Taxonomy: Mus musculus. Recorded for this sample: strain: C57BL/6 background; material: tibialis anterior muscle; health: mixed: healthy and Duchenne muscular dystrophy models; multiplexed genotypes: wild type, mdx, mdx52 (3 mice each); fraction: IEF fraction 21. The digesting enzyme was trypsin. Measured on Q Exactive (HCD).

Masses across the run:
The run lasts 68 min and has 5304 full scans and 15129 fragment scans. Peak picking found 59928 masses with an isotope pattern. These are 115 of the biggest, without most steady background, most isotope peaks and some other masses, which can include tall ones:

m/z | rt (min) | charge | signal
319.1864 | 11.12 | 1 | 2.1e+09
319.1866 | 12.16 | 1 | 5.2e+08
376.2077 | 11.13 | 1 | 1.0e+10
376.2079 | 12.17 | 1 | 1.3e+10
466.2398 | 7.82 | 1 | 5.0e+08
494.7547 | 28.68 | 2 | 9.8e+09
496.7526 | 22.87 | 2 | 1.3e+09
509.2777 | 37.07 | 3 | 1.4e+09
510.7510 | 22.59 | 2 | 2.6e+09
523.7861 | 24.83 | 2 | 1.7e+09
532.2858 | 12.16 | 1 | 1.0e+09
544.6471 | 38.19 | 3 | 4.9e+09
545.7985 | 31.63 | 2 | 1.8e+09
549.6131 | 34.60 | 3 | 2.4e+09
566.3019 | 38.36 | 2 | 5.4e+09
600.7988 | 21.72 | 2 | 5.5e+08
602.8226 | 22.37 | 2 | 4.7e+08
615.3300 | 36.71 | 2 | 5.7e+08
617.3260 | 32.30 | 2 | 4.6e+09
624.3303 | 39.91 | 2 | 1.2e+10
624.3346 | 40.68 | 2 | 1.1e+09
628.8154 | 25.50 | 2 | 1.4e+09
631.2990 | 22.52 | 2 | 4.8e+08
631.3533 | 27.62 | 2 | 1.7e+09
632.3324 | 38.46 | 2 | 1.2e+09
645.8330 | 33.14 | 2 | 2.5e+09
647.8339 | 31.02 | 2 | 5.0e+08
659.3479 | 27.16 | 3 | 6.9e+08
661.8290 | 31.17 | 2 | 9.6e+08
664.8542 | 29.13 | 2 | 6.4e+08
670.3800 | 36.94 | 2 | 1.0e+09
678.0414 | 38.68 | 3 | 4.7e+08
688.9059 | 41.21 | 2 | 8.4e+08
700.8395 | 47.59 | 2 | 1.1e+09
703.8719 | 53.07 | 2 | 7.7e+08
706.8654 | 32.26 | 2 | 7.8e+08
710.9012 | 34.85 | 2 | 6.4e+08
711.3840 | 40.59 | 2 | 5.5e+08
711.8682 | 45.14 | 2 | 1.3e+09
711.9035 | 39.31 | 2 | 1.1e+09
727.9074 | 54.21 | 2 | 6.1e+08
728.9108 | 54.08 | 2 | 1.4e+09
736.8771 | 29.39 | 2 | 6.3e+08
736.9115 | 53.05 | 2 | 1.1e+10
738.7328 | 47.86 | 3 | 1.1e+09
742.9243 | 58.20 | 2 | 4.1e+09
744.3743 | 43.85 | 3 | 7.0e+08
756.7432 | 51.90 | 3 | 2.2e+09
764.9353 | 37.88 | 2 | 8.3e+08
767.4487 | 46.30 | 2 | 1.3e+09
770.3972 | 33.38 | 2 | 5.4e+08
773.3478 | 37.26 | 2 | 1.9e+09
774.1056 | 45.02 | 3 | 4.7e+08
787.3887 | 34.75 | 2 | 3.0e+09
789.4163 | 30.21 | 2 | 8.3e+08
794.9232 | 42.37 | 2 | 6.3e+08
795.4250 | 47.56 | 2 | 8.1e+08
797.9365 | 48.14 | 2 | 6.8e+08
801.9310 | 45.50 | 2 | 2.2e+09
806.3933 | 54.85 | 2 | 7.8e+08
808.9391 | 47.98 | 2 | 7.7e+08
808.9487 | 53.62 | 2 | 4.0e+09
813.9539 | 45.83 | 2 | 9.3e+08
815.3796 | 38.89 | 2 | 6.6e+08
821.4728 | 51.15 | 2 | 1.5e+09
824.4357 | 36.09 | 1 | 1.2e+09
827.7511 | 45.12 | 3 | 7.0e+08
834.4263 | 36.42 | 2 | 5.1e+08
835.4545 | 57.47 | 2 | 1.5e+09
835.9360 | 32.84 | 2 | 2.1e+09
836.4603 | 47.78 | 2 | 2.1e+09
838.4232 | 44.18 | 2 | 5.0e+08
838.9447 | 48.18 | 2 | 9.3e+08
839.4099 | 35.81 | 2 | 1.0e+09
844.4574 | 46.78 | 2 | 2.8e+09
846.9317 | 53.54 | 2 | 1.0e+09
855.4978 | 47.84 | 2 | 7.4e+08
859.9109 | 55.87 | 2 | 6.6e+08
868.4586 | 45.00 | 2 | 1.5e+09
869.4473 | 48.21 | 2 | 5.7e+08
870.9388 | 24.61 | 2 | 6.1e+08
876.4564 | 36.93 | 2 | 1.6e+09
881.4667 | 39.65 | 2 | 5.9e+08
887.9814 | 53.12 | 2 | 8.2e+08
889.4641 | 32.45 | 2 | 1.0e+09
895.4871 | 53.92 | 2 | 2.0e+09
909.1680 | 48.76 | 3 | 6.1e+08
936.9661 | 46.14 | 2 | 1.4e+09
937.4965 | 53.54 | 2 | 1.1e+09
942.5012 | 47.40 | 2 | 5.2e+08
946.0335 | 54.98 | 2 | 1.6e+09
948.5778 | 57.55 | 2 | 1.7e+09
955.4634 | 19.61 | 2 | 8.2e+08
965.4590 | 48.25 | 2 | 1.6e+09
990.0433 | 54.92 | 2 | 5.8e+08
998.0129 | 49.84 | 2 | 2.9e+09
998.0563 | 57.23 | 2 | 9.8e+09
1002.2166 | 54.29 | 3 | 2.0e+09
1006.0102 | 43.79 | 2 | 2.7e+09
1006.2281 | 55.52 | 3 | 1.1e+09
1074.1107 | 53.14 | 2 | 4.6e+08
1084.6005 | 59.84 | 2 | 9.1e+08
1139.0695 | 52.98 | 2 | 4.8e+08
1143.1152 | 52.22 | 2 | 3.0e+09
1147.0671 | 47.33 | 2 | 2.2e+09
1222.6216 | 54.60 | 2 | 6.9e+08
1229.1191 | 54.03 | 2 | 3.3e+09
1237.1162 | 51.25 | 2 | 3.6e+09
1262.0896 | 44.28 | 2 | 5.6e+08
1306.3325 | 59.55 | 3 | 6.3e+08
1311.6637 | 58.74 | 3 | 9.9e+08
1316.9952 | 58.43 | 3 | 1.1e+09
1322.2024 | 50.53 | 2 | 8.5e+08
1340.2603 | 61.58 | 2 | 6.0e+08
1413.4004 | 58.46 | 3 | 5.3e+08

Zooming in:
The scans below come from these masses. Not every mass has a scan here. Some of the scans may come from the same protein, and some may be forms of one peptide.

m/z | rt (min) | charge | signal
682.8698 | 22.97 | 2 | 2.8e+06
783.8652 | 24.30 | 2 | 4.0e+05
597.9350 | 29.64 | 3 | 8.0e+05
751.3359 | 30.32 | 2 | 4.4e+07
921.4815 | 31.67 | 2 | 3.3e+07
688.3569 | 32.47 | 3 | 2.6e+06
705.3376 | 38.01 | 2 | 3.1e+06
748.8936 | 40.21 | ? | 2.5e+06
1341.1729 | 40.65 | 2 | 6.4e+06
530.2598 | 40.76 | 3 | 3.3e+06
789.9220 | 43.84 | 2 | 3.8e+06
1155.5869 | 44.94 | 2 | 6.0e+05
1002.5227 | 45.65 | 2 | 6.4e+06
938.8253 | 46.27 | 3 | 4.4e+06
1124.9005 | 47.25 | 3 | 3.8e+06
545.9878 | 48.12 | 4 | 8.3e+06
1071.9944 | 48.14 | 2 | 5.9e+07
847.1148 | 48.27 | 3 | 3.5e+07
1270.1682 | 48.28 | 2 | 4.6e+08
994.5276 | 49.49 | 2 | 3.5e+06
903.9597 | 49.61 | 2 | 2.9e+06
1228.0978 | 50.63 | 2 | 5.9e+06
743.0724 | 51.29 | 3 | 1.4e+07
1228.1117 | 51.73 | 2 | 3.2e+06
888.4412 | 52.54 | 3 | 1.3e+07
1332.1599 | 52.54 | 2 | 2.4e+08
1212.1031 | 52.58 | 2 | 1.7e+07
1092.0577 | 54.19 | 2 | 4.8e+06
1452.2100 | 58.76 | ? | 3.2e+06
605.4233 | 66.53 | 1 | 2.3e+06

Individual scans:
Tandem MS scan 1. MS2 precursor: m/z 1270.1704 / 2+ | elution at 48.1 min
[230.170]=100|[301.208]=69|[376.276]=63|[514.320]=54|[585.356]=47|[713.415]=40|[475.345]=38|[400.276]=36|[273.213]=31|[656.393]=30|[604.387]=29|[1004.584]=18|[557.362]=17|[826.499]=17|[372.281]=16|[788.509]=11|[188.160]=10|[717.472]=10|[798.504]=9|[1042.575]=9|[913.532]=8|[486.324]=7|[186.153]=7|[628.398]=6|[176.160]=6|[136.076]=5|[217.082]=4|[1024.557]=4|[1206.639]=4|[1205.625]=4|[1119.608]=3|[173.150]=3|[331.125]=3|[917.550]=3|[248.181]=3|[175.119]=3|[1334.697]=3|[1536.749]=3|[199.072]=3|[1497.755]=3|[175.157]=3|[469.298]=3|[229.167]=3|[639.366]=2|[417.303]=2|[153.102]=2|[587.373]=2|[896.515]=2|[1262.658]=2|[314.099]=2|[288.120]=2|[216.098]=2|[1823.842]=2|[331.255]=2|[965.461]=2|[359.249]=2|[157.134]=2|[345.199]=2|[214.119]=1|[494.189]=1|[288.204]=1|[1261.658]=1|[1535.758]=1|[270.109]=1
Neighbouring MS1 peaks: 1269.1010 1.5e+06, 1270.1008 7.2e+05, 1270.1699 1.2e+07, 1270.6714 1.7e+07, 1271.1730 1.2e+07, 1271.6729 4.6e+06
Candidate peptides:
  [+229.1629]-AVNAAGLSEYSQDSEAIEVK[+229.1629] | 0.99
Identified fragments: 376.28: y1 +K[+229.1629], 475.35: y2 +V, 604.39: y3 +E, 717.47: y4 +I, 788.51: y5 +A, 917.55: y6 +E, 1004.58: y7 +S, 1119.61: y8 +D, 1334.70: y10 +SQ, 1497.76: y11 +Y, 301.21: b1 +[+229.1629]-A, 400.28: b2 +V, 514.32: b3 +N, 585.36: b4 +A, 656.39: b5 +A, 713.42: b6 +G, 826.50: b7 +L, 913.53: b8 +S, 1042.58: b9 +E, 1535.76: b13, 359.25: y1-NH3, 639.37: b5-NH3, 1024.56: b9-H2O, 273.21: a1, 372.28: a2, 486.32: a3, 557.36: a4, 628.40: a5, 798.50: a7, 1261.66: p-NH3++, 199.07: int. SE-H2O, 214.12: int. VN, 216.10: int. SQ, 217.08: int. SE, 270.11: int. SEA-H2O, 288.12: int. SEA, 331.13: int. SQD, 494.19: int. YSQD, 136.08: immonium Y, 230.17: intact tag

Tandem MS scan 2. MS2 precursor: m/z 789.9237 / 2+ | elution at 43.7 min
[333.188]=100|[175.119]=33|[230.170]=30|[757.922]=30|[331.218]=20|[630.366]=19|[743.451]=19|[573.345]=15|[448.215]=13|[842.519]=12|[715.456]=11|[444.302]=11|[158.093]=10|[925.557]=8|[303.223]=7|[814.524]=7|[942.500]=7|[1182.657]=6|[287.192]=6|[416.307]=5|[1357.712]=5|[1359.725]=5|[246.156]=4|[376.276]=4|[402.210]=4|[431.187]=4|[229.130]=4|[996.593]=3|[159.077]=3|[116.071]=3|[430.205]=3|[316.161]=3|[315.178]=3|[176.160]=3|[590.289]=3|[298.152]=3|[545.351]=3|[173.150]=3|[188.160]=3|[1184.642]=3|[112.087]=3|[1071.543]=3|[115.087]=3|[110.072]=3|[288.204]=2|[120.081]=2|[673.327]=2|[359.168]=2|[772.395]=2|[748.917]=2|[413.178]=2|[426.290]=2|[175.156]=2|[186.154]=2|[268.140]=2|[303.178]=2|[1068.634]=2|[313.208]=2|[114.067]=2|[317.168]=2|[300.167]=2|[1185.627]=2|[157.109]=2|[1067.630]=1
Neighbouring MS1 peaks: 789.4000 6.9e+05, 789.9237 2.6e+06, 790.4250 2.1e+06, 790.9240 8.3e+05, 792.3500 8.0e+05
Candidate peptides:
  [+229.1629]-TIEGIVM[+15.9949]AADSAR | 0.99
Identified fragments: 175.12: y1 +R, 246.16: y2 +A, 333.19: y3 +S, 448.22: y4 +D, 590.29: y6 +AA, 331.22: b1 +[+229.1629]-T, 444.30: b2 +I, 573.35: b3 +E, 630.37: b4 +G, 743.45: b5 +I, 842.52: b6 +V, 157.11: y1-H2O, 158.09: y1-NH3, 229.13: y2-NH3, 315.18: y3-H2O, 316.16: y3-NH3, 430.21: y4-H2O, 431.19: y4-NH3, 673.33: y7-CH4SO, 772.40: y8-CH4SO, 942.50: y10-CH4SO, 1071.54: y11-CH4SO, 426.29: b2-H2O, 925.56: b7-CH4SO, 996.59: b8-CH4SO, 1067.63: b9-CH4SO, 1182.66: b10-CH4SO, 303.22: a1, 416.31: a2, 545.35: a3, 715.46: a5, 814.52: a6, 757.92: p-CH4SO++, 159.08: int. SA, 112.09: immonium R-NH3, 230.17: intact tag, 1068.63: b9-CH4SO iso1

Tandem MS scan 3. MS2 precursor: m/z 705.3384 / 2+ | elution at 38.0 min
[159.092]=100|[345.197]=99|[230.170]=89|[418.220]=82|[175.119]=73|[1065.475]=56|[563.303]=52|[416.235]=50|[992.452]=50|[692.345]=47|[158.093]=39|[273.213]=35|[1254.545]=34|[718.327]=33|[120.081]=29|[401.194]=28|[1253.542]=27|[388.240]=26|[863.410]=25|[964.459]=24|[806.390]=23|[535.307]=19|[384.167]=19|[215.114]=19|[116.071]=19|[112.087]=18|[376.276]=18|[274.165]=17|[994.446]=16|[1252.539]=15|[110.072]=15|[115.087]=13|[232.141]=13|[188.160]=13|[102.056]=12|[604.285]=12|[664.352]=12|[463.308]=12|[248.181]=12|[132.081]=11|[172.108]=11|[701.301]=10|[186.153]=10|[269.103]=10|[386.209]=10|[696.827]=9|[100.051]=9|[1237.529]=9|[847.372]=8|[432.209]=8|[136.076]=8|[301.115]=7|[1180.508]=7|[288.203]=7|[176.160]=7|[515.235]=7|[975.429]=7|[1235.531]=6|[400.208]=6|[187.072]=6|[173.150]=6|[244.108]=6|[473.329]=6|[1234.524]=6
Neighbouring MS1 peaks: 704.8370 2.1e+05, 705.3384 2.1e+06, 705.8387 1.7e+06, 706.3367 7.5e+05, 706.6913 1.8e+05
Candidate peptides:
  [+229.1629]-DAFENGEWGR | 0.99
Identified fragments: 175.12: y1 +R, 232.14: y2 +G, 418.22: y3 +W, 604.29: y5 +GE, 718.33: y6 +N, 847.37: y7 +E, 994.45: y8 +F, 1065.48: y9 +A, 345.20: b1 +[+229.1629]-D, 416.24: b2 +A, 563.30: b3 +F, 692.35: b4 +E, 806.39: b5 +N, 863.41: b6 +G, 992.45: b7 +E, 158.09: y1-NH3, 215.11: y2-NH3, 400.21: y3-H2O, 401.19: y3-NH3, 701.30: y6-NH3, 975.43: b7-NH3, 388.24: a2, 535.31: a3, 664.35: a4, 964.46: a7, 696.83: p-NH3++, 187.07: int. GE, 244.11: int. WG, 301.12: int. ENG, 102.06: immonium E, 112.09: immonium R-NH3, 120.08: immonium F, 159.09: immonium W, 230.17: intact tag

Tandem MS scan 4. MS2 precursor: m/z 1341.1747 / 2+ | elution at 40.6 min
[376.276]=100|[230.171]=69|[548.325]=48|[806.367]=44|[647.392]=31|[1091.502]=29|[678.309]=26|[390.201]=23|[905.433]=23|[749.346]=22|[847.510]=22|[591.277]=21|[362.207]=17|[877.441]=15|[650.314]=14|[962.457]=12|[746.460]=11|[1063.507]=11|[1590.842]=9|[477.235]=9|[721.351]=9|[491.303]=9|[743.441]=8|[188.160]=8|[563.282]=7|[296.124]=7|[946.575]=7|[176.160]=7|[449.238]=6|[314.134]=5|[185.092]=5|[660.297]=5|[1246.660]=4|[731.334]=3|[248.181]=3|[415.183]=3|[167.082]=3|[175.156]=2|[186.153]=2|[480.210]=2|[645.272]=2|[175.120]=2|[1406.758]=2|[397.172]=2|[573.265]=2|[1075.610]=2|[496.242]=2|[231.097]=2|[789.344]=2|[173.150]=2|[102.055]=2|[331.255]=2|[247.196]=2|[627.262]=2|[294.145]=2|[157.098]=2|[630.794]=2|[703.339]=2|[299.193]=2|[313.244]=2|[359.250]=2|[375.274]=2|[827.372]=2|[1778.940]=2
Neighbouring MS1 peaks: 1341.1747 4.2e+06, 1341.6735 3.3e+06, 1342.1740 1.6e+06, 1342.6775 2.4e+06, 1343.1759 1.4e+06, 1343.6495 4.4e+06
Candidate peptides:
  [+229.1629]-C[+57.0215]SNSAGVGEPSETTEVTVVGDK[+229.1629] | 0.99
Identified fragments: 376.28: y1 +K[+229.1629], 491.30: y2 +D, 548.33: y3 +G, 647.39: y4 +V, 746.46: y5 +V, 847.51: y6 +T, 946.58: y7 +V, 1406.76: y11, 1590.84: y13 +PS, 390.20: b1 +[+229.1629]-C[+57.0215], 477.24: b2 +S, 591.28: b3 +N, 678.31: b4 +S, 749.35: b5 +A, 806.37: b6 +G, 905.43: b7 +V, 962.46: b8 +G, 1091.50: b9 +E, 359.25: y1-NH3, 573.27: b3-H2O, 660.30: b4-H2O, 731.33: b5-H2O, 789.34: b6-NH3, 362.21: a1, 449.24: a2, 563.28: a3, 650.31: a4, 721.35: a5, 877.44: a7, 1063.51: a9, 157.10: int. GV, 167.08: int. PS-H2O, 185.09: int. PS, 231.10: int. ET, 296.12: int. EPS-H2O, 314.13: int. EPS, 415.18: int. PSET, 645.27: int. PSETTE, 102.06: immonium E, 230.17: intact tag

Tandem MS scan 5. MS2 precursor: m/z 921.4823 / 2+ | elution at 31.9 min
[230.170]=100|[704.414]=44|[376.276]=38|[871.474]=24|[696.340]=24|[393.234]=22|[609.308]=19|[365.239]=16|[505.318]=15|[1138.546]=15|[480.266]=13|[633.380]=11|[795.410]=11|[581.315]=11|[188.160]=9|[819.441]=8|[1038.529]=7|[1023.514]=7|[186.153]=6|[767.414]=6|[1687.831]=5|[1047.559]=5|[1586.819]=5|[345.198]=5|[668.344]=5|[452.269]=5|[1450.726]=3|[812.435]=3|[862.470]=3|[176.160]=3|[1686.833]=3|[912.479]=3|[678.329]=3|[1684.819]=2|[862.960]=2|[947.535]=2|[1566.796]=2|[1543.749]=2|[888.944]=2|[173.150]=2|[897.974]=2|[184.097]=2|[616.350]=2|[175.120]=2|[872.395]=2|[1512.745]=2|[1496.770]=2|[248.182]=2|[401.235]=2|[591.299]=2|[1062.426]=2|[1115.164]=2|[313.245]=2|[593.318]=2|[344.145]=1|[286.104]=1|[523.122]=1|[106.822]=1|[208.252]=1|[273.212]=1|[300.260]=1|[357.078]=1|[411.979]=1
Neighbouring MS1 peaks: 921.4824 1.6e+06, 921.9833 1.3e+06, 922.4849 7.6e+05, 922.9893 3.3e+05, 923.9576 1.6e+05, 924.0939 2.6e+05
Candidate peptides:
  [+229.1629]-YSESVK[+100.0160]DAQEK[+229.1629] | 0.90
Identified fragments: 376.28: y1 +K[+229.1629], 505.32: y2 +E, 633.38: y3 +Q, 704.41: y4 +A, 819.44: y5 +D, 1047.56: y6 +K[+100.0160], 393.23: b1 +[+229.1629]-Y, 480.27: b2 +S, 609.31: b3 +E, 696.34: b4 +S, 795.41: b5 +V, 1023.51: b6 +K[+100.0160], 1138.55: b7 +D, 616.35: y3-NH3, 591.30: b3-H2O, 678.33: b4-H2O, 365.24: a1, 452.27: a2, 581.32: a3, 668.34: a4, 767.41: a5, 912.48: p-H2O++, 344.15: int. K[+100.0160]D, 230.17: intact tag

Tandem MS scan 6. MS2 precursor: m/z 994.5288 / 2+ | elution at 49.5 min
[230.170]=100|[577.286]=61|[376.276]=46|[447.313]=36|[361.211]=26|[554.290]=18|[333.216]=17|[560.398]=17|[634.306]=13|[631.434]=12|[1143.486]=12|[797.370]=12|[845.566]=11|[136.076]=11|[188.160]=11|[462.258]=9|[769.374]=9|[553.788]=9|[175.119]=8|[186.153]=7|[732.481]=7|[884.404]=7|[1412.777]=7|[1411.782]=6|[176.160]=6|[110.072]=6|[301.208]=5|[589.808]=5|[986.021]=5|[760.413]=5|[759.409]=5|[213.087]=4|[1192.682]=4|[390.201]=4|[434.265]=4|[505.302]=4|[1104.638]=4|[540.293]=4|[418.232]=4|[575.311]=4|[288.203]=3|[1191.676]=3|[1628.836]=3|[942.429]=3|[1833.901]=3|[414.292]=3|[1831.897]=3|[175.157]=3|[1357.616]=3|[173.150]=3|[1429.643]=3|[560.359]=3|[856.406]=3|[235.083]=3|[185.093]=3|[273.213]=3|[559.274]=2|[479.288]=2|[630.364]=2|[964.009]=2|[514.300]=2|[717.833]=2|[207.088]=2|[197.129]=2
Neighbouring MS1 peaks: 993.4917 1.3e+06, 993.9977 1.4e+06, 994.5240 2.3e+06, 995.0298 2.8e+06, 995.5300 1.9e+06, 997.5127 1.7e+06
Candidate peptides:
  [+229.1629]-MTDGYSGSDLTALAK[+229.1629] | 0.99
Identified fragments: 376.28: y1 +K[+229.1629], 447.31: y2 +A, 560.40: y3 +L, 631.43: y4 +A, 732.48: y5 +T, 845.57: y6 +L, 1104.64: y9 +GSD, 1191.68: y10 +S, 361.21: b1 +[+229.1629]-M, 462.26: b2 +T, 577.29: b3 +D, 634.31: b4 +G, 797.37: b5 +Y, 884.40: b6 +S, 1143.49: b9 +GSD, 1357.62: b11 +LT, 559.27: b3-H2O, 333.22: a1, 434.27: a2, 769.37: a5, 856.41: a6, 986.02: p-NH3++, 136.08: immonium Y, 230.17: intact tag, 1192.68: y10 iso1

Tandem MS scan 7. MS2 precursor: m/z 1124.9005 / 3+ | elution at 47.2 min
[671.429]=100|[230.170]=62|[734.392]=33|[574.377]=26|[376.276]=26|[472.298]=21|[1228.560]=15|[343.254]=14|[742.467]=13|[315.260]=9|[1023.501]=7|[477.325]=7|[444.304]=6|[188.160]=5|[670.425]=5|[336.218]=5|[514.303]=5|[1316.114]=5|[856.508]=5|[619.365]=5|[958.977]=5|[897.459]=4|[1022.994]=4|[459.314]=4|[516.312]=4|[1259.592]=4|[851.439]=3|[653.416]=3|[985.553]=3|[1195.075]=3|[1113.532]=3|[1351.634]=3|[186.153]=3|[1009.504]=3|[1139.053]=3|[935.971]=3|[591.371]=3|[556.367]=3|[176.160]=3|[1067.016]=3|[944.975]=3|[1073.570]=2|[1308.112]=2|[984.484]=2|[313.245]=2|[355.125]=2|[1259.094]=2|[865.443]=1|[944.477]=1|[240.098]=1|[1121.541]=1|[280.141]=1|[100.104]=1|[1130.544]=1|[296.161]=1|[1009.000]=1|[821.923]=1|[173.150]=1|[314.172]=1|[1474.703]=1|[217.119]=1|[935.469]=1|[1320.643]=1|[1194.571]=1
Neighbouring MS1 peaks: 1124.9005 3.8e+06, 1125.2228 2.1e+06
Candidate peptides:
  [+229.1629]-LEFDYSEDK[+229.1629]GSWESQQENAPPTK[+229.1629] | 0.99
Identified fragments: 376.28: y1 +K[+229.1629], 477.33: y2 +T, 574.38: y3 +P, 671.43: y4 +P, 336.22: y4++, 742.47: y5 +A, 856.51: y6 +N, 985.55: y7 +E, 343.25: b1 +[+229.1629]-L, 472.30: b2 +E, 619.37: b3 +F, 734.39: b4 +D, 897.46: b5 +Y, 984.48: b6 +S, 1113.53: b7 +E, 1228.56: b8 +D, 821.92: b10++ +K[+229.1629]G, 865.44: b11++ +S, 1022.99: b13++ +WE, 1130.54: b15++ +SQ, 1194.57: b16++ +Q, 1259.09: b17++ +E, 1316.11: b18++ +N, 1351.63: b19++ +A, 459.31: y2-H2O, 556.37: y3-H2O, 653.42: y4-H2O, 1121.54: b15-H2O++, 315.26: a1, 444.30: a2, 591.37: a3, 296.16: int. PPT, 230.17: intact tag, 1023.50: b13++ iso1, 1195.08: b16++ iso1, 1259.59: b17++ iso1

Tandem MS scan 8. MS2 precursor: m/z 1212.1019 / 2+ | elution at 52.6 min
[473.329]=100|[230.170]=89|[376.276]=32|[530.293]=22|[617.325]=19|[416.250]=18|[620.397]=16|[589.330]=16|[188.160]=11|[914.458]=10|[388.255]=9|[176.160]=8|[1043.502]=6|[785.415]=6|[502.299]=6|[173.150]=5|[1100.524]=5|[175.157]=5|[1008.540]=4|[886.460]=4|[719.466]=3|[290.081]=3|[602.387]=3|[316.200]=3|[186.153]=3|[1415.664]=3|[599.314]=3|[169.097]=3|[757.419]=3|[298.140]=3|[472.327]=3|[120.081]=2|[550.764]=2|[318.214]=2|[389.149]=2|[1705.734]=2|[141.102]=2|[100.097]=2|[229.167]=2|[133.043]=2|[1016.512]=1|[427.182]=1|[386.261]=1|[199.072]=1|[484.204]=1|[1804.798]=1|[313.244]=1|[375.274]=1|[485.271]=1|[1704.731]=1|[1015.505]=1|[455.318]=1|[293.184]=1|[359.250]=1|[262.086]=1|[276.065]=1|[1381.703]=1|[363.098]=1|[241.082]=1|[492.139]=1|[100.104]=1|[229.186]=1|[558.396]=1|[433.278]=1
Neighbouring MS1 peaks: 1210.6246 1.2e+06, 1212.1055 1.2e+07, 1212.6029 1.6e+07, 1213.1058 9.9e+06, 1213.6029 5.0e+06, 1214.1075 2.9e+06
Candidate peptides:
  [+229.1629]-WNSPAEEGLSDC[+57.0215]EVFPK[+229.1629] | 0.99
Identified fragments: 376.28: y1 +K[+229.1629], 473.33: y2 +P, 620.40: y3 +F, 719.47: y4 +V, 1008.54: y6 +C[+57.0215]E, 416.25: b1 +[+229.1629]-W, 530.29: b2 +N, 617.33: b3 +S, 785.42: b5 +PA, 914.46: b6 +E, 1043.50: b7 +E, 1100.52: b8 +G, 1415.66: b11 +LSD, 1704.73: b13 +C[+57.0215]E, 359.25: y1-NH3, 455.32: y2-H2O, 602.39: y3-H2O, 599.31: b3-H2O, 388.26: a1, 502.30: a2, 589.33: a3, 757.42: a5, 886.46: a6, 1015.51: a7, 141.10: int. PA-CO, 169.10: int. PA, 262.09: int. C[+57.0215]E-CO, 276.07: int. DC[+57.0215], 290.08: int. C[+57.0215]E, 298.14: int. PAE, 363.10: int. SDC[+57.0215], 389.15: int. C[+57.0215]EV, 427.18: int. PAEE, 484.20: int. PAEEG, 492.14: int. SDC[+57.0215]E, 120.08: immonium F, 133.04: immonium C(cam), 230.17: intact tag, 1016.51: a7 iso1, 1705.73: b13 iso1

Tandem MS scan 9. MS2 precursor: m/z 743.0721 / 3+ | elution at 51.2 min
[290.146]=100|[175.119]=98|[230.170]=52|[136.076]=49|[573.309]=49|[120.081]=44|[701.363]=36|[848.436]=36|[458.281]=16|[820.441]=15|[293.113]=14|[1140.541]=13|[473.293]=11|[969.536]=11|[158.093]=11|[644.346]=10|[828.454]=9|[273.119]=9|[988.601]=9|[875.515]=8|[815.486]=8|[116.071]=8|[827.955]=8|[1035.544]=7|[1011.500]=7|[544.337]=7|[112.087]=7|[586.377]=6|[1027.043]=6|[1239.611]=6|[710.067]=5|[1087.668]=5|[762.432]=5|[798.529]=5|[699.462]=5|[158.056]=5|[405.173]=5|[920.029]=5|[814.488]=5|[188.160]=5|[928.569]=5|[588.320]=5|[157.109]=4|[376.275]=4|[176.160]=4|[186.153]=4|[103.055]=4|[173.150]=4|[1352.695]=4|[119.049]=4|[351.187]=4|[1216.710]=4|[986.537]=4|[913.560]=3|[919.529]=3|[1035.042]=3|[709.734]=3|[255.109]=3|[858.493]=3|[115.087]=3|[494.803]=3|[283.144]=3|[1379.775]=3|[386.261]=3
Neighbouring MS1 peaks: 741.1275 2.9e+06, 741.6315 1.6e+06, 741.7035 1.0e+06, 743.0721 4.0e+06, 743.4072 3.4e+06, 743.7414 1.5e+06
Candidate peptides:
  [+229.1629]-K[+100.0160]DAGFYEVILK[+229.1629]DDR | 0.90
Identified fragments: 175.12: y1 +R, 290.15: y2 +D, 405.17: y3 +D, 762.43: y4 +K[+229.1629], 875.52: y5 +L, 988.60: y6 +I, 494.80: y6++, 1087.67: y7 +V, 544.34: y7++, 1216.71: y8 +E, 1379.78: y9 +Y, 827.96: y12++ +AGF, 458.28: b1 +[+229.1629]-K[+100.0160], 573.31: b2 +D, 644.35: b3 +A, 701.36: b4 +G, 351.19: b4++, 848.44: b5 +F, 1011.50: b6 +Y, 1140.54: b7 +E, 1239.61: b8 +V, 1352.70: b9 +I, 969.54: b12++ +LK[+229.1629]D, 1027.04: b13++ +D, 157.11: y1-H2O, 158.09: y1-NH3, 273.12: y2-NH3, 858.49: y5-NH3, 820.44: a5, 293.11: int. YE, 473.29: int. K[+229.1629]D, 586.38: int. LK[+229.1629]D, 588.32: int. K[+229.1629]DD, 699.46: int. ILK[+229.1629]D, 112.09: immonium R-NH3, 120.08: immonium F, 136.08: immonium Y, 230.17: intact tag, 828.45: y12++ iso1

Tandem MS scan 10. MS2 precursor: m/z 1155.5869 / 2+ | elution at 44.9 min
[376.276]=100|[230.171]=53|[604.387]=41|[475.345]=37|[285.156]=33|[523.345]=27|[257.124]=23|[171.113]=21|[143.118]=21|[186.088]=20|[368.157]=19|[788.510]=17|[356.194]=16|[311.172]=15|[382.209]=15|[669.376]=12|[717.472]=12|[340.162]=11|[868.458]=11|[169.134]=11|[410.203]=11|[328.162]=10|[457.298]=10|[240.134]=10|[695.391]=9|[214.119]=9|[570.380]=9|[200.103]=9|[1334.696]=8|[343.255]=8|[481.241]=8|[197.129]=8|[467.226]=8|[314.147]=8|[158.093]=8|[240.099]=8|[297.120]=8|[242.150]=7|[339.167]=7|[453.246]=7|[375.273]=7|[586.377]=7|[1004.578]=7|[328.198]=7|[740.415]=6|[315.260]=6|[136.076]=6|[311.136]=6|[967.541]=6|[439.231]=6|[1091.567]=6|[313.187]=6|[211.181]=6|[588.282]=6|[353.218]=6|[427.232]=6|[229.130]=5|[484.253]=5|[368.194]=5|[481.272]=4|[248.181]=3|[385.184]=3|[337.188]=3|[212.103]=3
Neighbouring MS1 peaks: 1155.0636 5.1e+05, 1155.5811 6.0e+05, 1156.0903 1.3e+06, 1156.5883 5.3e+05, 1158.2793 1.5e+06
Relative to scan 1, this peptide measures about 229.17 Da lighter. The peaks in common include scan 1's y1, y2, y3, y4, y5, y7 and y10. Moved by the same mass: scan 1's b2 to 171.11, b3 to 285.16, b4 to 356.19, b5 to 427.23, b6 to 484.25.
Candidate peptides:
  AVNAAGLSEYSQDSEAIEVK[+229.1629] | 0.99
Identified fragments: 376.28: y1 +K[+229.1629], 475.35: y2 +V, 604.39: y3 +E, 717.47: y4 +I, 788.51: y5 +A, 1004.58: y7 +SE, 1334.70: y10 +SQD, 171.11: b2 +AV, 285.16: b3 +N, 356.19: b4 +A, 427.23: b5 +A, 484.25: b6 +G, 586.38: y3-H2O, 339.17: b4-NH3, 410.20: b5-NH3, 467.23: b6-NH3, 143.12: a2, 328.20: a4, 158.09: int. NA-CO, 186.09: int. NA, 200.10: int. AAG, 214.12: int. VN, 242.15: int. AGL, 257.12: int. NAA, 313.19: int. AAGL, 314.15: int. NAAG, 136.08: immonium Y, 230.17: intact tag

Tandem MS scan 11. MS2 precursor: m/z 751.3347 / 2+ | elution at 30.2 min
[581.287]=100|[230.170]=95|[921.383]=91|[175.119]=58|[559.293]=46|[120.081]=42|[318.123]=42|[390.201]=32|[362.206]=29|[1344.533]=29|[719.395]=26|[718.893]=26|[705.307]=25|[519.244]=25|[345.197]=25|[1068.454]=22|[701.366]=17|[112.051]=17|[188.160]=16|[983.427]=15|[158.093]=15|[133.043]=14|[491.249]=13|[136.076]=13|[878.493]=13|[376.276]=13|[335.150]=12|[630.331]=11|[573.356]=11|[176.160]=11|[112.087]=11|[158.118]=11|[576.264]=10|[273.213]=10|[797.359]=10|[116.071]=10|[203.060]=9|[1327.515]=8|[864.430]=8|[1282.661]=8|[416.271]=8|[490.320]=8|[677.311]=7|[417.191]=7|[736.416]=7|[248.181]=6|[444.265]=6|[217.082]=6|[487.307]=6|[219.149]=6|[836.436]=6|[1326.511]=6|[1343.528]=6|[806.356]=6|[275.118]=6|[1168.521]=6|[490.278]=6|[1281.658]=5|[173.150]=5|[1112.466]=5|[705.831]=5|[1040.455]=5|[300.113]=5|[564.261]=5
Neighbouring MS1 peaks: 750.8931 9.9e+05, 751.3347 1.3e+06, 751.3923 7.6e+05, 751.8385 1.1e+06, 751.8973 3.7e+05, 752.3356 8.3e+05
Candidate peptides:
  [+229.1629]-C[+57.0215]EGETDFVC[+57.0215]R | 0.99
Identified fragments: 175.12: y1 +R, 335.15: y2 +C[+57.0215], 581.29: y4 +FV, 797.36: y6 +TD, 983.43: y8 +GE, 1112.47: y9 +E, 390.20: b1 +[+229.1629]-C[+57.0215], 519.24: b2 +E, 576.26: b3 +G, 705.31: b4 +E, 806.36: b5 +T, 921.38: b6 +D, 1068.45: b7 +F, 158.09: y1-NH3, 318.12: y2-NH3, 417.19: y3-NH3, 564.26: y4-NH3, 362.21: a1, 491.25: a2, 677.31: a4, 1040.46: a7, 217.08: int. TD, 112.09: immonium R-NH3, 120.08: immonium F, 133.04: immonium C(cam), 230.17: intact tag

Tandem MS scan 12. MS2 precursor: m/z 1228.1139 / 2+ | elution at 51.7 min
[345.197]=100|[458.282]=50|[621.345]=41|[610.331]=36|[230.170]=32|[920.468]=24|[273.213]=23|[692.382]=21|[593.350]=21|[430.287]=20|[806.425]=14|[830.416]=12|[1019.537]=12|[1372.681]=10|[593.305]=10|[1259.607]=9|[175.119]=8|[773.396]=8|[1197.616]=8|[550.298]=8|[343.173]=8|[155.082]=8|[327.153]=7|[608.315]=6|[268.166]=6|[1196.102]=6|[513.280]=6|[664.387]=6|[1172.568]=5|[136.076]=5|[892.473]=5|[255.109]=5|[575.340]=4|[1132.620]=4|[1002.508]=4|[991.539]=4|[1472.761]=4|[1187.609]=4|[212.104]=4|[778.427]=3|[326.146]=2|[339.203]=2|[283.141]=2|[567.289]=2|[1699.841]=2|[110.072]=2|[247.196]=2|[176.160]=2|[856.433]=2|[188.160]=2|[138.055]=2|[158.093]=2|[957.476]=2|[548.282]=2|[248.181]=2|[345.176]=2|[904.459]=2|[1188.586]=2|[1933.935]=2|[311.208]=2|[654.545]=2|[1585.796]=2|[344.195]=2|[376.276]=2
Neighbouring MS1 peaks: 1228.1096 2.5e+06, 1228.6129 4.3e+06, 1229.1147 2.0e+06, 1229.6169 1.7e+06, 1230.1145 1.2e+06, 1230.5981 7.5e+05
Candidate peptides:
  [+229.1629]-DLYANNVLSGGTTM[+15.9949]YPGIAD[-18.0106]R | 0.90
Identified fragments: 175.12: y1 +R, 343.17: y3 +AD[-18.0106], 513.28: y5 +GI, 610.33: y6 +P, 773.40: y7 +Y, 345.20: b1 +[+229.1629]-D, 458.28: b2 +L, 621.35: b3 +Y, 692.38: b4 +A, 806.43: b5 +N, 920.47: b6 +N, 1019.54: b7 +V, 1132.62: b8 +L, 158.09: y1-NH3, 255.11: y2-NH3, 326.15: y3-NH3, 593.31: y6-NH3, 856.43: y8-CH4SO, 957.48: y9-CH4SO, 1172.57: y12-CH4SO, 1259.61: y13-CH4SO, 1372.68: y14-CH4SO, 1585.80: y16-CH4SO, 1699.84: y17-CH4SO, 1933.94: y19-CH4SO, 1002.51: b7-NH3, 430.29: a2, 593.35: a3, 664.39: a4, 778.43: a5, 892.47: a6, 991.54: a7, 155.08: int. PG, 268.17: int. PGI, 339.20: int. PGIA, 136.08: immonium Y, 230.17: intact tag

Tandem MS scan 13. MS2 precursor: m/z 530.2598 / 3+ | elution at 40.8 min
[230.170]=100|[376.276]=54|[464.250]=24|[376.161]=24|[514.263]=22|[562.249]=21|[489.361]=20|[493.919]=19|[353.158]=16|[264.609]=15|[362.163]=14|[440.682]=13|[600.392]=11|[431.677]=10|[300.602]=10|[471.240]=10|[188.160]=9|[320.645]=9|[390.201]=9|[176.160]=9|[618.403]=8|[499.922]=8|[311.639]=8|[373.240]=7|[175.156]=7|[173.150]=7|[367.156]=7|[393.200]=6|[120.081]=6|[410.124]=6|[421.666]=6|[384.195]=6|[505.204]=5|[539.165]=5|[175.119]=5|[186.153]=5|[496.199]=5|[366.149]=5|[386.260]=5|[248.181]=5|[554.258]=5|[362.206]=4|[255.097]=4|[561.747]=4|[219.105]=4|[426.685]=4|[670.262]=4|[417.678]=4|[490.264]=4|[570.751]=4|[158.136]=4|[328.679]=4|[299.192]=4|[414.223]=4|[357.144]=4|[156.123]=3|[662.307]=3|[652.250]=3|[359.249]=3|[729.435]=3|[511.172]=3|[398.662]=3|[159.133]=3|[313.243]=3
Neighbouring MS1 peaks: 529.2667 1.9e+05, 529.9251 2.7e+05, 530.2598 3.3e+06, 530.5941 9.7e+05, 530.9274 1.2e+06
Candidate peptides:
  [+229.1629]-C[+57.0215]GDLEEELK[+229.1629] and a calcium ion in place of two protons (+37.947 Da), position not fixed by the fragments | 0.90
Identified fragments: 376.28: y1 +K[+229.1629], 489.36: y2 +L, 618.40: y3 +E, 393.20: y4++ +E[+37.9469], 514.26: y6++ +LE, 390.20: b1 +[+229.1629]-C[+57.0215], 562.25: b3 +GD, 359.25: y1-NH3, 600.39: y3-H2O, 384.20: y4-H2O++, 362.21: a1, 410.12: int. LEE[+37.9469], 539.17: int. LEE[+37.9469]E, 230.17: intact tag

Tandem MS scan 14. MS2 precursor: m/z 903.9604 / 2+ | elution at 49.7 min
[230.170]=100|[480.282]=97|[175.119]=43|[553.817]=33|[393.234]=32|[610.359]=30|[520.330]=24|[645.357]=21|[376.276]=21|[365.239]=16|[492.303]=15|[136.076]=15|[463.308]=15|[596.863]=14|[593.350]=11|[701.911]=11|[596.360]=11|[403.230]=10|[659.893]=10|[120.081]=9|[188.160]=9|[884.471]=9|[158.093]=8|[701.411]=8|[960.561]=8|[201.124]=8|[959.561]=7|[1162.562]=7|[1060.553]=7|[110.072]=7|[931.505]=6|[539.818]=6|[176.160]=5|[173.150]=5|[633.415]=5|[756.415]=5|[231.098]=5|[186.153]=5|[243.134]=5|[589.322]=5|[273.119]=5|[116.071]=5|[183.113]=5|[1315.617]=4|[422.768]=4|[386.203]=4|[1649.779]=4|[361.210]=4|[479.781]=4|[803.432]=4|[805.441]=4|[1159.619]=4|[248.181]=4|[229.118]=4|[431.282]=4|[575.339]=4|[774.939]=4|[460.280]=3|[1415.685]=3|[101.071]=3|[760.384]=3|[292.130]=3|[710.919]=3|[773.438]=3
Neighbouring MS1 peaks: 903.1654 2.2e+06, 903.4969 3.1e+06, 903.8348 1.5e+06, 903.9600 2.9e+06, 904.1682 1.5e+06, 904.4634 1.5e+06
Candidate peptides:
  [+229.1629]-YVTYQYDLELDR | 0.99
Identified fragments: 175.12: y1 +R, 403.23: y3 +LD, 645.36: y5 +LE, 760.38: y6 +D, 1315.62: y10, 393.23: b1 +[+229.1629]-Y, 492.30: b2 +V, 593.35: b3 +T, 756.42: b4 +Y, 884.47: b5 +Q, 1162.56: b7 +YD, 158.09: y1-NH3, 273.12: y2-NH3, 386.20: y3-NH3, 575.34: b3-H2O, 365.24: a1, 101.07: immonium Q, 136.08: immonium Y, 230.17: intact tag

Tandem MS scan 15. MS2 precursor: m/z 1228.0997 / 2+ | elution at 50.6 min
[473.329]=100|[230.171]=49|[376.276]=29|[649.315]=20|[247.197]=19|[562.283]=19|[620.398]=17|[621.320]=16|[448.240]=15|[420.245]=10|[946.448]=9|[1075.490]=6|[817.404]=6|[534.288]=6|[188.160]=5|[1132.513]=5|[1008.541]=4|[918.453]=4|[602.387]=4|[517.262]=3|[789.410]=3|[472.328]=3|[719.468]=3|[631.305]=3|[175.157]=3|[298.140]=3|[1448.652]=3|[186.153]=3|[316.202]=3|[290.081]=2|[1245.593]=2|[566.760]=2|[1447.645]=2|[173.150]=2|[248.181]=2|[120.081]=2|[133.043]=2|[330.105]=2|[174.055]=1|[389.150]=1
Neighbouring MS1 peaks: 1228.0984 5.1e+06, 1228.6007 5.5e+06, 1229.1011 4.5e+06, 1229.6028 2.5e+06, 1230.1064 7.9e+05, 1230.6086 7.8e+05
Compared with scan 8, the neutral mass is about 32.00 Da heavier. The peaks in common include that scan's y1, y2, y3, y4 and y6. Shifted by that mass: that scan's b1 to 448.24, b2 to 562.28, b3 to 649.32, b5 to 817.40, b6 to 946.45.
Candidate peptides:
  [+229.1629]-W[+31.9898]NSPAEEGLSDC[+57.0215]EVFPK[+229.1629] | 0.90
Identified fragments: 376.28: y1 +K[+229.1629], 473.33: y2 +P, 620.40: y3 +F, 719.47: y4 +V, 1008.54: y6 +C[+57.0215]E, 448.24: b1 +[+229.1629]-W[+31.9898], 562.28: b2 +N, 649.32: b3 +S, 817.40: b5 +PA, 946.45: b6 +E, 1075.49: b7 +E, 1132.51: b8 +G, 1245.59: b9 +L, 1447.65: b11 +SD, 602.39: y3-H2O, 631.31: b3-H2O, 420.25: a1, 534.29: a2, 621.32: a3, 789.41: a5, 918.45: a6, 290.08: int. C[+57.0215]E, 298.14: int. PAE, 389.15: int. C[+57.0215]EV, 120.08: immonium F, 133.04: immonium C(cam), 230.17: intact tag, 1448.65: b11 iso1

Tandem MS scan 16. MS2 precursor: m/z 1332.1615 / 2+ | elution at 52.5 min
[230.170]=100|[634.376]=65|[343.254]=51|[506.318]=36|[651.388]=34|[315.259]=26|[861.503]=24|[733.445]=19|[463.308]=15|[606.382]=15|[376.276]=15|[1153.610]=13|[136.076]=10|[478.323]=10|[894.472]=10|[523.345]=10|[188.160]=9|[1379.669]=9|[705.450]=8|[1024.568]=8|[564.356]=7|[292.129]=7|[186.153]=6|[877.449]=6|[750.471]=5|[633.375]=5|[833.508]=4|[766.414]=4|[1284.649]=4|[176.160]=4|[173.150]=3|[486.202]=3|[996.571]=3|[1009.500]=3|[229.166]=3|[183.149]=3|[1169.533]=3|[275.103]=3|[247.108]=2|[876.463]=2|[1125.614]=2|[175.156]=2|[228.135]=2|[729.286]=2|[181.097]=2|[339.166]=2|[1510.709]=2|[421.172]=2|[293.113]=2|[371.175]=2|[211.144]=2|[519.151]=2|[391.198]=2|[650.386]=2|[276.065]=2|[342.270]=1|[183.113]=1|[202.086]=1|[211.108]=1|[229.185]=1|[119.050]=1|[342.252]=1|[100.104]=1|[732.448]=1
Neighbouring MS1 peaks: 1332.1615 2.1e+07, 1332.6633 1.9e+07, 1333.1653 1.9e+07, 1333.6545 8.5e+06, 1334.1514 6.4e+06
Candidate peptides:
  [+229.1629]-LYQVQYEMPLC[+57.0215]DQDSTSK[+229.1629] | 0.99
Identified fragments: 376.28: y1 +K[+229.1629], 463.31: y2 +S, 564.36: y3 +T, 651.39: y4 +S, 766.41: y5 +D, 894.47: y6 +Q, 1009.50: y7 +D, 1169.53: y8 +C[+57.0215], 1379.67: y10 +PL, 1510.71: y11 +M, 343.25: b1 +[+229.1629]-L, 506.32: b2 +Y, 634.38: b3 +Q, 733.45: b4 +V, 861.50: b5 +Q, 1024.57: b6 +Y, 1153.61: b7 +E, 1284.65: b8 +M, 633.38: y4-H2O, 876.46: y6-H2O, 877.45: y6-NH3, 315.26: a1, 478.32: a2, 606.38: a3, 705.45: a4, 833.51: a5, 996.57: a6, 1125.61: a7, 183.15: int. PL-CO, 211.14: int. PL, 228.14: int. QV, 275.10: int. YE-H2O, 276.07: int. C[+57.0215]D, 292.13: int. YQ, 293.11: int. YE, 371.18: int. PLC[+57.0215], 391.20: int. YQV, 421.17: int. QYE, 486.20: int. PLC[+57.0215]D, 519.15: int. C[+57.0215]DQD, 729.29: int. PLC[+57.0215]DQD, 136.08: immonium Y, 230.17: intact tag

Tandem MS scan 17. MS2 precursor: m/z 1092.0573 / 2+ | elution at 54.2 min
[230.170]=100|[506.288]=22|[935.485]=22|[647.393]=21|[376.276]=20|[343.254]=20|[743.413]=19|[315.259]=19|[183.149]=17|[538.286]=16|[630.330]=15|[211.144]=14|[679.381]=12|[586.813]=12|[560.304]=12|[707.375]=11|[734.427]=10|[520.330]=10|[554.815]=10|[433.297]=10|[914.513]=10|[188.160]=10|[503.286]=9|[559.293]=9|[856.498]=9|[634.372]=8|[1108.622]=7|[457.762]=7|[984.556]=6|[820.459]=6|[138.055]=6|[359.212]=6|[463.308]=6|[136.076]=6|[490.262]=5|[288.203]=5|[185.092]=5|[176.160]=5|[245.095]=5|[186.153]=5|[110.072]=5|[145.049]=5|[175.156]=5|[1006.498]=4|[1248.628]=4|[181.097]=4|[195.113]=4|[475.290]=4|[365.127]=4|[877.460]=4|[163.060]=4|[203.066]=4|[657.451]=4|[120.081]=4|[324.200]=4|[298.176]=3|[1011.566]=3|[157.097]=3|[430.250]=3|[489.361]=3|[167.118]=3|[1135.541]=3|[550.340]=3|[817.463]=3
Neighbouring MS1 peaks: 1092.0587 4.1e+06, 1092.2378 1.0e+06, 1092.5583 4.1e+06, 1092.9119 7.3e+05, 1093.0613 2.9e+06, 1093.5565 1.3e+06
Candidate peptides:
  [+229.1629]-IC[+57.0215]GFLDIEENENSGK[+229.1629] | 0.99
Identified fragments: 376.28: y1 +K[+229.1629], 433.30: y2 +G, 520.33: y3 +S, 634.37: y4 +N, 877.46: y6 +NE, 1006.50: y7 +E, 1135.54: y8 +E, 1248.63: y9 +I, 343.25: b1 +[+229.1629]-I, 503.29: b2 +C[+57.0215], 560.30: b3 +G, 707.38: b4 +F, 820.46: b5 +L, 935.49: b6 +D, 315.26: a1, 475.29: a2, 679.38: a4, 365.13: int. C[+57.0215]GF, 120.08: immonium F, 230.17: intact tag

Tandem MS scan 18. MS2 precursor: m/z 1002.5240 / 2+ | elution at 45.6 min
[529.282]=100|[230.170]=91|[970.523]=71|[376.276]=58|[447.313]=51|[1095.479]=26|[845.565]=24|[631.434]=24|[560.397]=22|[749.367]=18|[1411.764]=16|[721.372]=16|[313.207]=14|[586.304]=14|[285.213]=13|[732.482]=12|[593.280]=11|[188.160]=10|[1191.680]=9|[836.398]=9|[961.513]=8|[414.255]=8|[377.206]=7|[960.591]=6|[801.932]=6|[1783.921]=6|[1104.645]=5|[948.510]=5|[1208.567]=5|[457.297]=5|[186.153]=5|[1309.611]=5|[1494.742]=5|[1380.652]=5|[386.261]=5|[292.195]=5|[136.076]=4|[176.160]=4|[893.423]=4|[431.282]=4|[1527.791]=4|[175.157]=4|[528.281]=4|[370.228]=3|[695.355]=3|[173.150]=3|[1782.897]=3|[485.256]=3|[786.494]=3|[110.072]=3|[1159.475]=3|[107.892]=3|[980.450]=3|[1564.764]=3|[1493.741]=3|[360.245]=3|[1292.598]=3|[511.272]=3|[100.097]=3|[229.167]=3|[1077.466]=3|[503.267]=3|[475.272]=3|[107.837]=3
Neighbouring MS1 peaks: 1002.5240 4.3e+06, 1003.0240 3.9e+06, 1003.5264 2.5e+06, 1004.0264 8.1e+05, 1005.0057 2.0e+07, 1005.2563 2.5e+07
Compared with scan 6, this peptide measures about 15.99 Da heavier. Recurring here: scan 6's y1, y2, y3, y4, y5, y6, y9 and y10. Moved by the same mass: scan 6's b1 to 377.21, b3 to 593.28, b9 to 1159.48.
Candidate peptides:
  [+229.1629]-M[+15.9949]TDGYSGSDLTALAK[+229.1629] | 0.99
Identified fragments: 376.28: y1 +K[+229.1629], 447.31: y2 +A, 560.40: y3 +L, 631.43: y4 +A, 732.48: y5 +T, 845.57: y6 +L, 960.59: y7 +D, 1104.65: y9 +GS, 1191.68: y10 +S, 1411.76: y12 +GY, 377.21: b1 +[+229.1629]-M[+15.9949], 593.28: b3 +TD, 1159.48: b9, 414.26: b2-CH4SO, 529.28: b3-CH4SO, 586.30: b4-CH4SO, 749.37: b5-CH4SO, 836.40: b6-CH4SO, 893.42: b7-CH4SO, 980.45: b8-CH4SO, 1095.48: b9-CH4SO, 1208.57: b10-CH4SO, 1309.61: b11-CH4SO, 1380.65: b12-CH4SO, 1493.74: b13-CH4SO, 1564.76: b14-CH4SO, 970.52: p-CH4SO++, 136.08: immonium Y, 230.17: intact tag, 1494.74: b13-CH4SO iso1

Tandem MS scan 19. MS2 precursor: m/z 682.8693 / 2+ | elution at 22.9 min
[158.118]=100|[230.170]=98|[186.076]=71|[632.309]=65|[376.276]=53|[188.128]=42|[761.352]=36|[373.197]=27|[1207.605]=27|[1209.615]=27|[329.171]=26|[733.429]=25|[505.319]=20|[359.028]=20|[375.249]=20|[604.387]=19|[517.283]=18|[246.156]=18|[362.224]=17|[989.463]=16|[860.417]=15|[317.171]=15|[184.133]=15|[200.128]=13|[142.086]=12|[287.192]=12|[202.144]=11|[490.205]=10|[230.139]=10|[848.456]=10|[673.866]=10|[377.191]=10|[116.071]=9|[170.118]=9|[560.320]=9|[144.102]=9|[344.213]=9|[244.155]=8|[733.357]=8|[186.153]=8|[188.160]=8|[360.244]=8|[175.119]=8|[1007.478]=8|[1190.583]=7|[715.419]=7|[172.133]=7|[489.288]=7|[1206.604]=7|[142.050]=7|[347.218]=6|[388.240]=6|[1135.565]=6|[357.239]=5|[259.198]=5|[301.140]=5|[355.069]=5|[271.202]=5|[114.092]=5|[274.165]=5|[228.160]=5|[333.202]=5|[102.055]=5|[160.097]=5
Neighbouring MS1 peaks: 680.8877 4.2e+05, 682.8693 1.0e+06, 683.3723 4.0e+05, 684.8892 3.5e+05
Candidate peptides:
  [+229.1629]-GTEDEVEK[+229.1629] | 0.99
Identified fragments: 376.28: y1 +K[+229.1629], 505.32: y2 +E, 604.39: y3 +V, 733.43: y4 +E, 848.46: y5 +D, 287.19: b1 +[+229.1629]-G, 388.24: b2 +T, 517.28: b3 +E, 632.31: b4 +D, 761.35: b5 +E, 860.42: b6 +V, 989.46: b7 +E, 715.42: y4-H2O, 259.20: a1, 360.24: a2, 489.29: a3, 733.36: a5, 673.87: p-H2O++, 102.06: immonium E, 230.17: intact tag

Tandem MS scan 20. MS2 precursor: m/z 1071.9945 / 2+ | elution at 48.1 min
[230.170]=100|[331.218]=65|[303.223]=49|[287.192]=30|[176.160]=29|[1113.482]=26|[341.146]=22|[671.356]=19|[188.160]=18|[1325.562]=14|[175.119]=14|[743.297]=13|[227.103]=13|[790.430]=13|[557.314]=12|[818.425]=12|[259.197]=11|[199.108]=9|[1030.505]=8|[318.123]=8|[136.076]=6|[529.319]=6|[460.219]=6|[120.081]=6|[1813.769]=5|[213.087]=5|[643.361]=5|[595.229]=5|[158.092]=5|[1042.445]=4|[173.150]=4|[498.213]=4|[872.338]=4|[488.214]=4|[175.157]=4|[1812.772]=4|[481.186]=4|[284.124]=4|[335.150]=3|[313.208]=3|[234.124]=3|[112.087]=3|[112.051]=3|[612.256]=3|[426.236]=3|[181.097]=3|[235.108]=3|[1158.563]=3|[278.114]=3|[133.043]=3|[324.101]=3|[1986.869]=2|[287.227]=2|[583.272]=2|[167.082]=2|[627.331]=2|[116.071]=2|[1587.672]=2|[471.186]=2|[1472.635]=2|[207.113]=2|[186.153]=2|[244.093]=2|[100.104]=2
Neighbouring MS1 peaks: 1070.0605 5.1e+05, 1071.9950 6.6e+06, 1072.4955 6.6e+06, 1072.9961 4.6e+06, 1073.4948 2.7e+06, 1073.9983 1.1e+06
Candidate peptides:
  [+229.1629]-TPENFPDAGLEMNYC[+57.0215]R | 0.99
Identified fragments: 175.12: y1 +R, 335.15: y2 +C[+57.0215], 498.21: y3 +Y, 612.26: y4 +N, 743.30: y5 +M, 872.34: y6 +E, 1042.45: y8 +GL, 1113.48: y9 +A, 1325.56: y11 +PD, 1472.64: y12 +F, 1812.77: y15 +PEN, 331.22: b1 +[+229.1629]-T, 557.31: b3 +PE, 671.36: b4 +N, 818.43: b5 +F, 1030.51: b7 +PD, 1158.56: b9 +AG, 158.09: y1-NH3, 318.12: y2-NH3, 481.19: y3-NH3, 595.23: y4-NH3, 303.22: a1, 529.32: a3, 643.36: a4, 790.43: a5, 199.11: int. PE-CO, 213.09: int. PD, 227.10: int. PE, 244.09: int. EN, 278.11: int. NY, 284.12: int. PDA, 324.10: int. YC[+57.0215], 341.15: int. PEN, 488.21: int. PENF, 583.27: int. PDAGLE, 112.09: immonium R-NH3, 120.08: immonium F, 133.04: immonium C(cam), 136.08: immonium Y, 230.17: intact tag, 1813.77: y15 iso1

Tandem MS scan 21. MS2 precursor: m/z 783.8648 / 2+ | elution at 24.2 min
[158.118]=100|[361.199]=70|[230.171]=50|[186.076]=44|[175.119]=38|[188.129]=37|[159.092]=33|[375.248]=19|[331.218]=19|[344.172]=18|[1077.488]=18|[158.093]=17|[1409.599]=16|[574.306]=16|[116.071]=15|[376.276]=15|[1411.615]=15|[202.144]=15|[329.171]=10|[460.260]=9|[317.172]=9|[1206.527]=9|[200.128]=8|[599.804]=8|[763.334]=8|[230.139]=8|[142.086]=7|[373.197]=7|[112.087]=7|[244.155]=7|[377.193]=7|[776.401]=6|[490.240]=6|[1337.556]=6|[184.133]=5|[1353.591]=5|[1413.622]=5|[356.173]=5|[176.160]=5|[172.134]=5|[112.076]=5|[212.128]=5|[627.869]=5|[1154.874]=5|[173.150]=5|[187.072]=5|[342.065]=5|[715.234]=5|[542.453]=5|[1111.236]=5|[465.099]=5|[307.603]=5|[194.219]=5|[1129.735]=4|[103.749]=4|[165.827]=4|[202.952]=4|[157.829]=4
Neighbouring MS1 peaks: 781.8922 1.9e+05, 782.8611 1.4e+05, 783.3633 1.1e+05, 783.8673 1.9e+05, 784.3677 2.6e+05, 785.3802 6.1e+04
Candidate peptides:
  [+229.1629]-TENTESGEEWR | 0.99
Identified fragments: 175.12: y1 +R, 361.20: y2 +W, 490.24: y3 +E, 763.33: y6 +SGE, 331.22: b1 +[+229.1629]-T, 460.26: b2 +E, 574.31: b3 +N, 1077.49: b8, 1206.53: b9 +E, 158.09: y1-NH3, 344.17: y2-NH3, 112.09: immonium R-NH3, 159.09: immonium W, 230.17: intact tag

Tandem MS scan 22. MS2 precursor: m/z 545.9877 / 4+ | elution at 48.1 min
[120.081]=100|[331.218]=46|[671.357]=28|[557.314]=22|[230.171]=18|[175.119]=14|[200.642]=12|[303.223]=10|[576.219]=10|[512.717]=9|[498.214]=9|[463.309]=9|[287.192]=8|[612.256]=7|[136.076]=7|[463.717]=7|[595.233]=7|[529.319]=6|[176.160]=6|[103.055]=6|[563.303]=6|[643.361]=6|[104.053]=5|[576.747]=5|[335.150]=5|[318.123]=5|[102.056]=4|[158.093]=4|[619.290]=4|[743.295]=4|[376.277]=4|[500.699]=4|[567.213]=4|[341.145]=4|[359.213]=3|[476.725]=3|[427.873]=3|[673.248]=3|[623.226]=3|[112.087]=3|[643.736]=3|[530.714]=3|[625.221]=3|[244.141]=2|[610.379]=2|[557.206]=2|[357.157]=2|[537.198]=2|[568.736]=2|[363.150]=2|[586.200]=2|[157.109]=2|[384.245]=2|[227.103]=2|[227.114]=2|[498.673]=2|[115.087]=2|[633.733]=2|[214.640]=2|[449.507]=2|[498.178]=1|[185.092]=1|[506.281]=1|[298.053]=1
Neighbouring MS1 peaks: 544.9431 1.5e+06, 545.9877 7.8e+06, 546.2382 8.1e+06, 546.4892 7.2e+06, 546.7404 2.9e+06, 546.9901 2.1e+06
Against scan 20, this peptide measures about 37.95 Da heavier. The peaks in common include scan 20's b1, b3, b4, y1, y2, y3, y4 and y5.
Candidate peptides:
  [+229.1629]-TPENFPDAGLEMNYC[+57.0215]R with a calcium ion in place of two protons (+37.947 Da); the site is not settled | 0.90
Identified fragments: 175.12: y1 +R, 335.15: y2 +C[+57.0215], 498.21: y3 +Y, 612.26: y4 +N, 743.30: y5 +M, 576.22: y9++, 633.73: y10++ +D, 331.22: b1 +[+229.1629]-T, 557.31: b3 +PE, 671.36: b4 +N, 157.11: y1-H2O, 158.09: y1-NH3, 318.12: y2-NH3, 595.23: y4-NH3, 567.21: y9-H2O++, 625.22: y10-NH3++, 673.25: y11-H2O++, 303.22: a1, 529.32: a3, 643.36: a4, 227.10: int. PE, 341.15: int. PEN, 102.06: immonium E, 104.05: immonium M, 112.09: immonium R-NH3, 120.08: immonium F, 136.08: immonium Y, 230.17: intact tag

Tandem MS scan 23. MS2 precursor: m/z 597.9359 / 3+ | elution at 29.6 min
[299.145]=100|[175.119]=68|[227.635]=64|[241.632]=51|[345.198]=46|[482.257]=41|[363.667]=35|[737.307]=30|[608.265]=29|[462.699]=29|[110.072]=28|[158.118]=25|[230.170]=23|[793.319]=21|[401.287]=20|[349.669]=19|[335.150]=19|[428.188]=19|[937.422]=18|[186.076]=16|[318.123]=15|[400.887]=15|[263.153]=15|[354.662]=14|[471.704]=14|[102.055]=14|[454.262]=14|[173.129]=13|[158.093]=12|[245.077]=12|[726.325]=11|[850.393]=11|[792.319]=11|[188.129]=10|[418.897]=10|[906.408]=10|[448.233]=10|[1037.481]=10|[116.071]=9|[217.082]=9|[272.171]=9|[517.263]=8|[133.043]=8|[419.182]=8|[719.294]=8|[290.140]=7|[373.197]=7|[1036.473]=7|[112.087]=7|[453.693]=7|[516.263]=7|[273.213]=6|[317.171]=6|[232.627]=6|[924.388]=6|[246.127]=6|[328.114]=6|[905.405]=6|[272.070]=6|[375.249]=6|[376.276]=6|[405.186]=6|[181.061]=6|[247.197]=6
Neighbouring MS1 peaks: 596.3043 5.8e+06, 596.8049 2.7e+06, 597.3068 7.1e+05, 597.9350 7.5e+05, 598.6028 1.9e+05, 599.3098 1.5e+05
Candidate peptides:
  [+229.1629]-DHDEESLEC[+57.0215]LC[+57.0215]R | 0.99
Identified fragments: 175.12: y1 +R, 335.15: y2 +C[+57.0215], 448.23: y3 +L, 608.27: y4 +C[+57.0215], 737.31: y5 +E, 850.39: y6 +L, 937.42: y7 +S, 345.20: b1 +[+229.1629]-D, 482.26: b2 +H, 241.63: b2++, 299.15: b3++ +D, 726.33: b4 +E, 363.67: b4++, 428.19: b5++ +E, 471.70: b6++ +S, 158.09: y1-NH3, 318.12: y2-NH3, 719.29: y5-H2O, 232.63: b2-H2O++, 290.14: b3-H2O++, 354.66: b4-H2O++, 419.18: b5-H2O++, 924.39: b6-H2O, 462.70: b6-H2O++, 1037.48: b7-H2O, 454.26: a2, 217.08: int. ES, 245.08: int. DE, 102.06: immonium E, 110.07: immonium H, 112.09: immonium R-NH3, 133.04: immonium C(cam), 230.17: intact tag

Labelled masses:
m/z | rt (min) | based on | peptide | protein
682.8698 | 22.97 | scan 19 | [+229.1629]-GTEDEVEK[+229.1629] | Tpm2
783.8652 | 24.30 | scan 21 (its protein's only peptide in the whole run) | [+229.1629]-TENTESGEEWR | Stap1 (rests on one peptide)
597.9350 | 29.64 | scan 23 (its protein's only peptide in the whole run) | [+229.1629]-DHDEESLEC[+57.0215]LC[+57.0215]R | Eif4g1 (or a close relative) (rests on one peptide)
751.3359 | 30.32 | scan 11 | [+229.1629]-C[+57.0215]EGETDFVC[+57.0215]R | Plg
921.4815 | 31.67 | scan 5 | [+229.1629]-YSESVK[+100.0160]DAQEK[+229.1629] | Tpm2
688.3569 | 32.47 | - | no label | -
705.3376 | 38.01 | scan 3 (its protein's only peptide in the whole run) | [+229.1629]-DAFENGEWGR | Aldh1l2 (rests on one peptide)
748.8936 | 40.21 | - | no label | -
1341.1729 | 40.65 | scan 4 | [+229.1629]-C[+57.0215]SNSAGVGEPSETTEVTVVGDK[+229.1629] | Myom1
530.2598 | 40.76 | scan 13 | [+229.1629]-C[+57.0215]GDLEEELK[+229.1629] with a calcium ion in place of two protons (+37.947 Da); the site is not settled | Tpm2 (or a close relative)
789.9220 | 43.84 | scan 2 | [+229.1629]-TIEGIVM[+15.9949]AADSAR | Srl
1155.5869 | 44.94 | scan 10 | AVNAAGLSEYSQDSEAIEVK[+229.1629] | Myom1
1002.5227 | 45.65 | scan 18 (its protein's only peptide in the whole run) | [+229.1629]-M[+15.9949]TDGYSGSDLTALAK[+229.1629] | Spast (rests on one peptide)
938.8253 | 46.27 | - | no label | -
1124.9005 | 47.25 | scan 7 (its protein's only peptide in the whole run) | [+229.1629]-LEFDYSEDK[+229.1629]GSWESQQENAPPTK[+229.1629] | Tacc2 (rests on one peptide)
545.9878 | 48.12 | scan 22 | [+229.1629]-TPENFPDAGLEMNYC[+57.0215]R and a calcium ion in place of two protons (+37.947 Da), position not fixed by the fragments | Plg
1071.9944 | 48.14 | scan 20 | [+229.1629]-TPENFPDAGLEMNYC[+57.0215]R | Plg
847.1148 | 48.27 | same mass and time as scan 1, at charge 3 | [+229.1629]-AVNAAGLSEYSQDSEAIEVK[+229.1629] | Myom1
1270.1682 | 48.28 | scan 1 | [+229.1629]-AVNAAGLSEYSQDSEAIEVK[+229.1629] | Myom1
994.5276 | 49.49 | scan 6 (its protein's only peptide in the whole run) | [+229.1629]-MTDGYSGSDLTALAK[+229.1629] | Spast (rests on one peptide)
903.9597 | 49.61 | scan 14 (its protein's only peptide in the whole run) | [+229.1629]-YVTYQYDLELDR | Kbtbd2 (rests on one peptide)
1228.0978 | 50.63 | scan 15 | [+229.1629]-W[+31.9898]NSPAEEGLSDC[+57.0215]EVFPK[+229.1629] | Hspa4
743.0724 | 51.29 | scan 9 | [+229.1629]-K[+100.0160]DAGFYEVILK[+229.1629]DDR | Myom1
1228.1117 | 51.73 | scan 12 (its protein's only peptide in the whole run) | [+229.1629]-DLYANNVLSGGTTM[+15.9949]YPGIAD[-18.0106]R | Acta2 (or a close relative) (rests on one peptide)
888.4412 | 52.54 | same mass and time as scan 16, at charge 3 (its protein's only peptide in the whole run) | [+229.1629]-LYQVQYEMPLC[+57.0215]DQDSTSK[+229.1629] | Sypl2 (rests on one peptide)
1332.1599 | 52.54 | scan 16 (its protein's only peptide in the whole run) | [+229.1629]-LYQVQYEMPLC[+57.0215]DQDSTSK[+229.1629] | Sypl2 (rests on one peptide)
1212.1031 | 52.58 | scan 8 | [+229.1629]-WNSPAEEGLSDC[+57.0215]EVFPK[+229.1629] | Hspa4
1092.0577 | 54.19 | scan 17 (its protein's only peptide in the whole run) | [+229.1629]-IC[+57.0215]GFLDIEENENSGK[+229.1629] | Plekha1 (rests on one peptide)
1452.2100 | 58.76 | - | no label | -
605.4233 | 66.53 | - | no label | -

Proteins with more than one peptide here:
- Scans 1, 4, 9 and 10: 3 peptides of Myomesin-1 (Myom1, Q62234). These scans cover residues 694-715, 793-812 and 1403-1416 of its 1667 residues.
- Scans 5, 13 and 19: 3 peptides of Tropomyosin beta chain (Tpm2, P58774). These scans cover residues 52-70 and 190-198 of its 284 residues. 1 of the peptides could also come from a close relative.
- Scans 11, 20 and 22: 2 peptides of Plasminogen (Plg, P20918). These scans cover residues 53-62 and 412-427 of its 812 residues.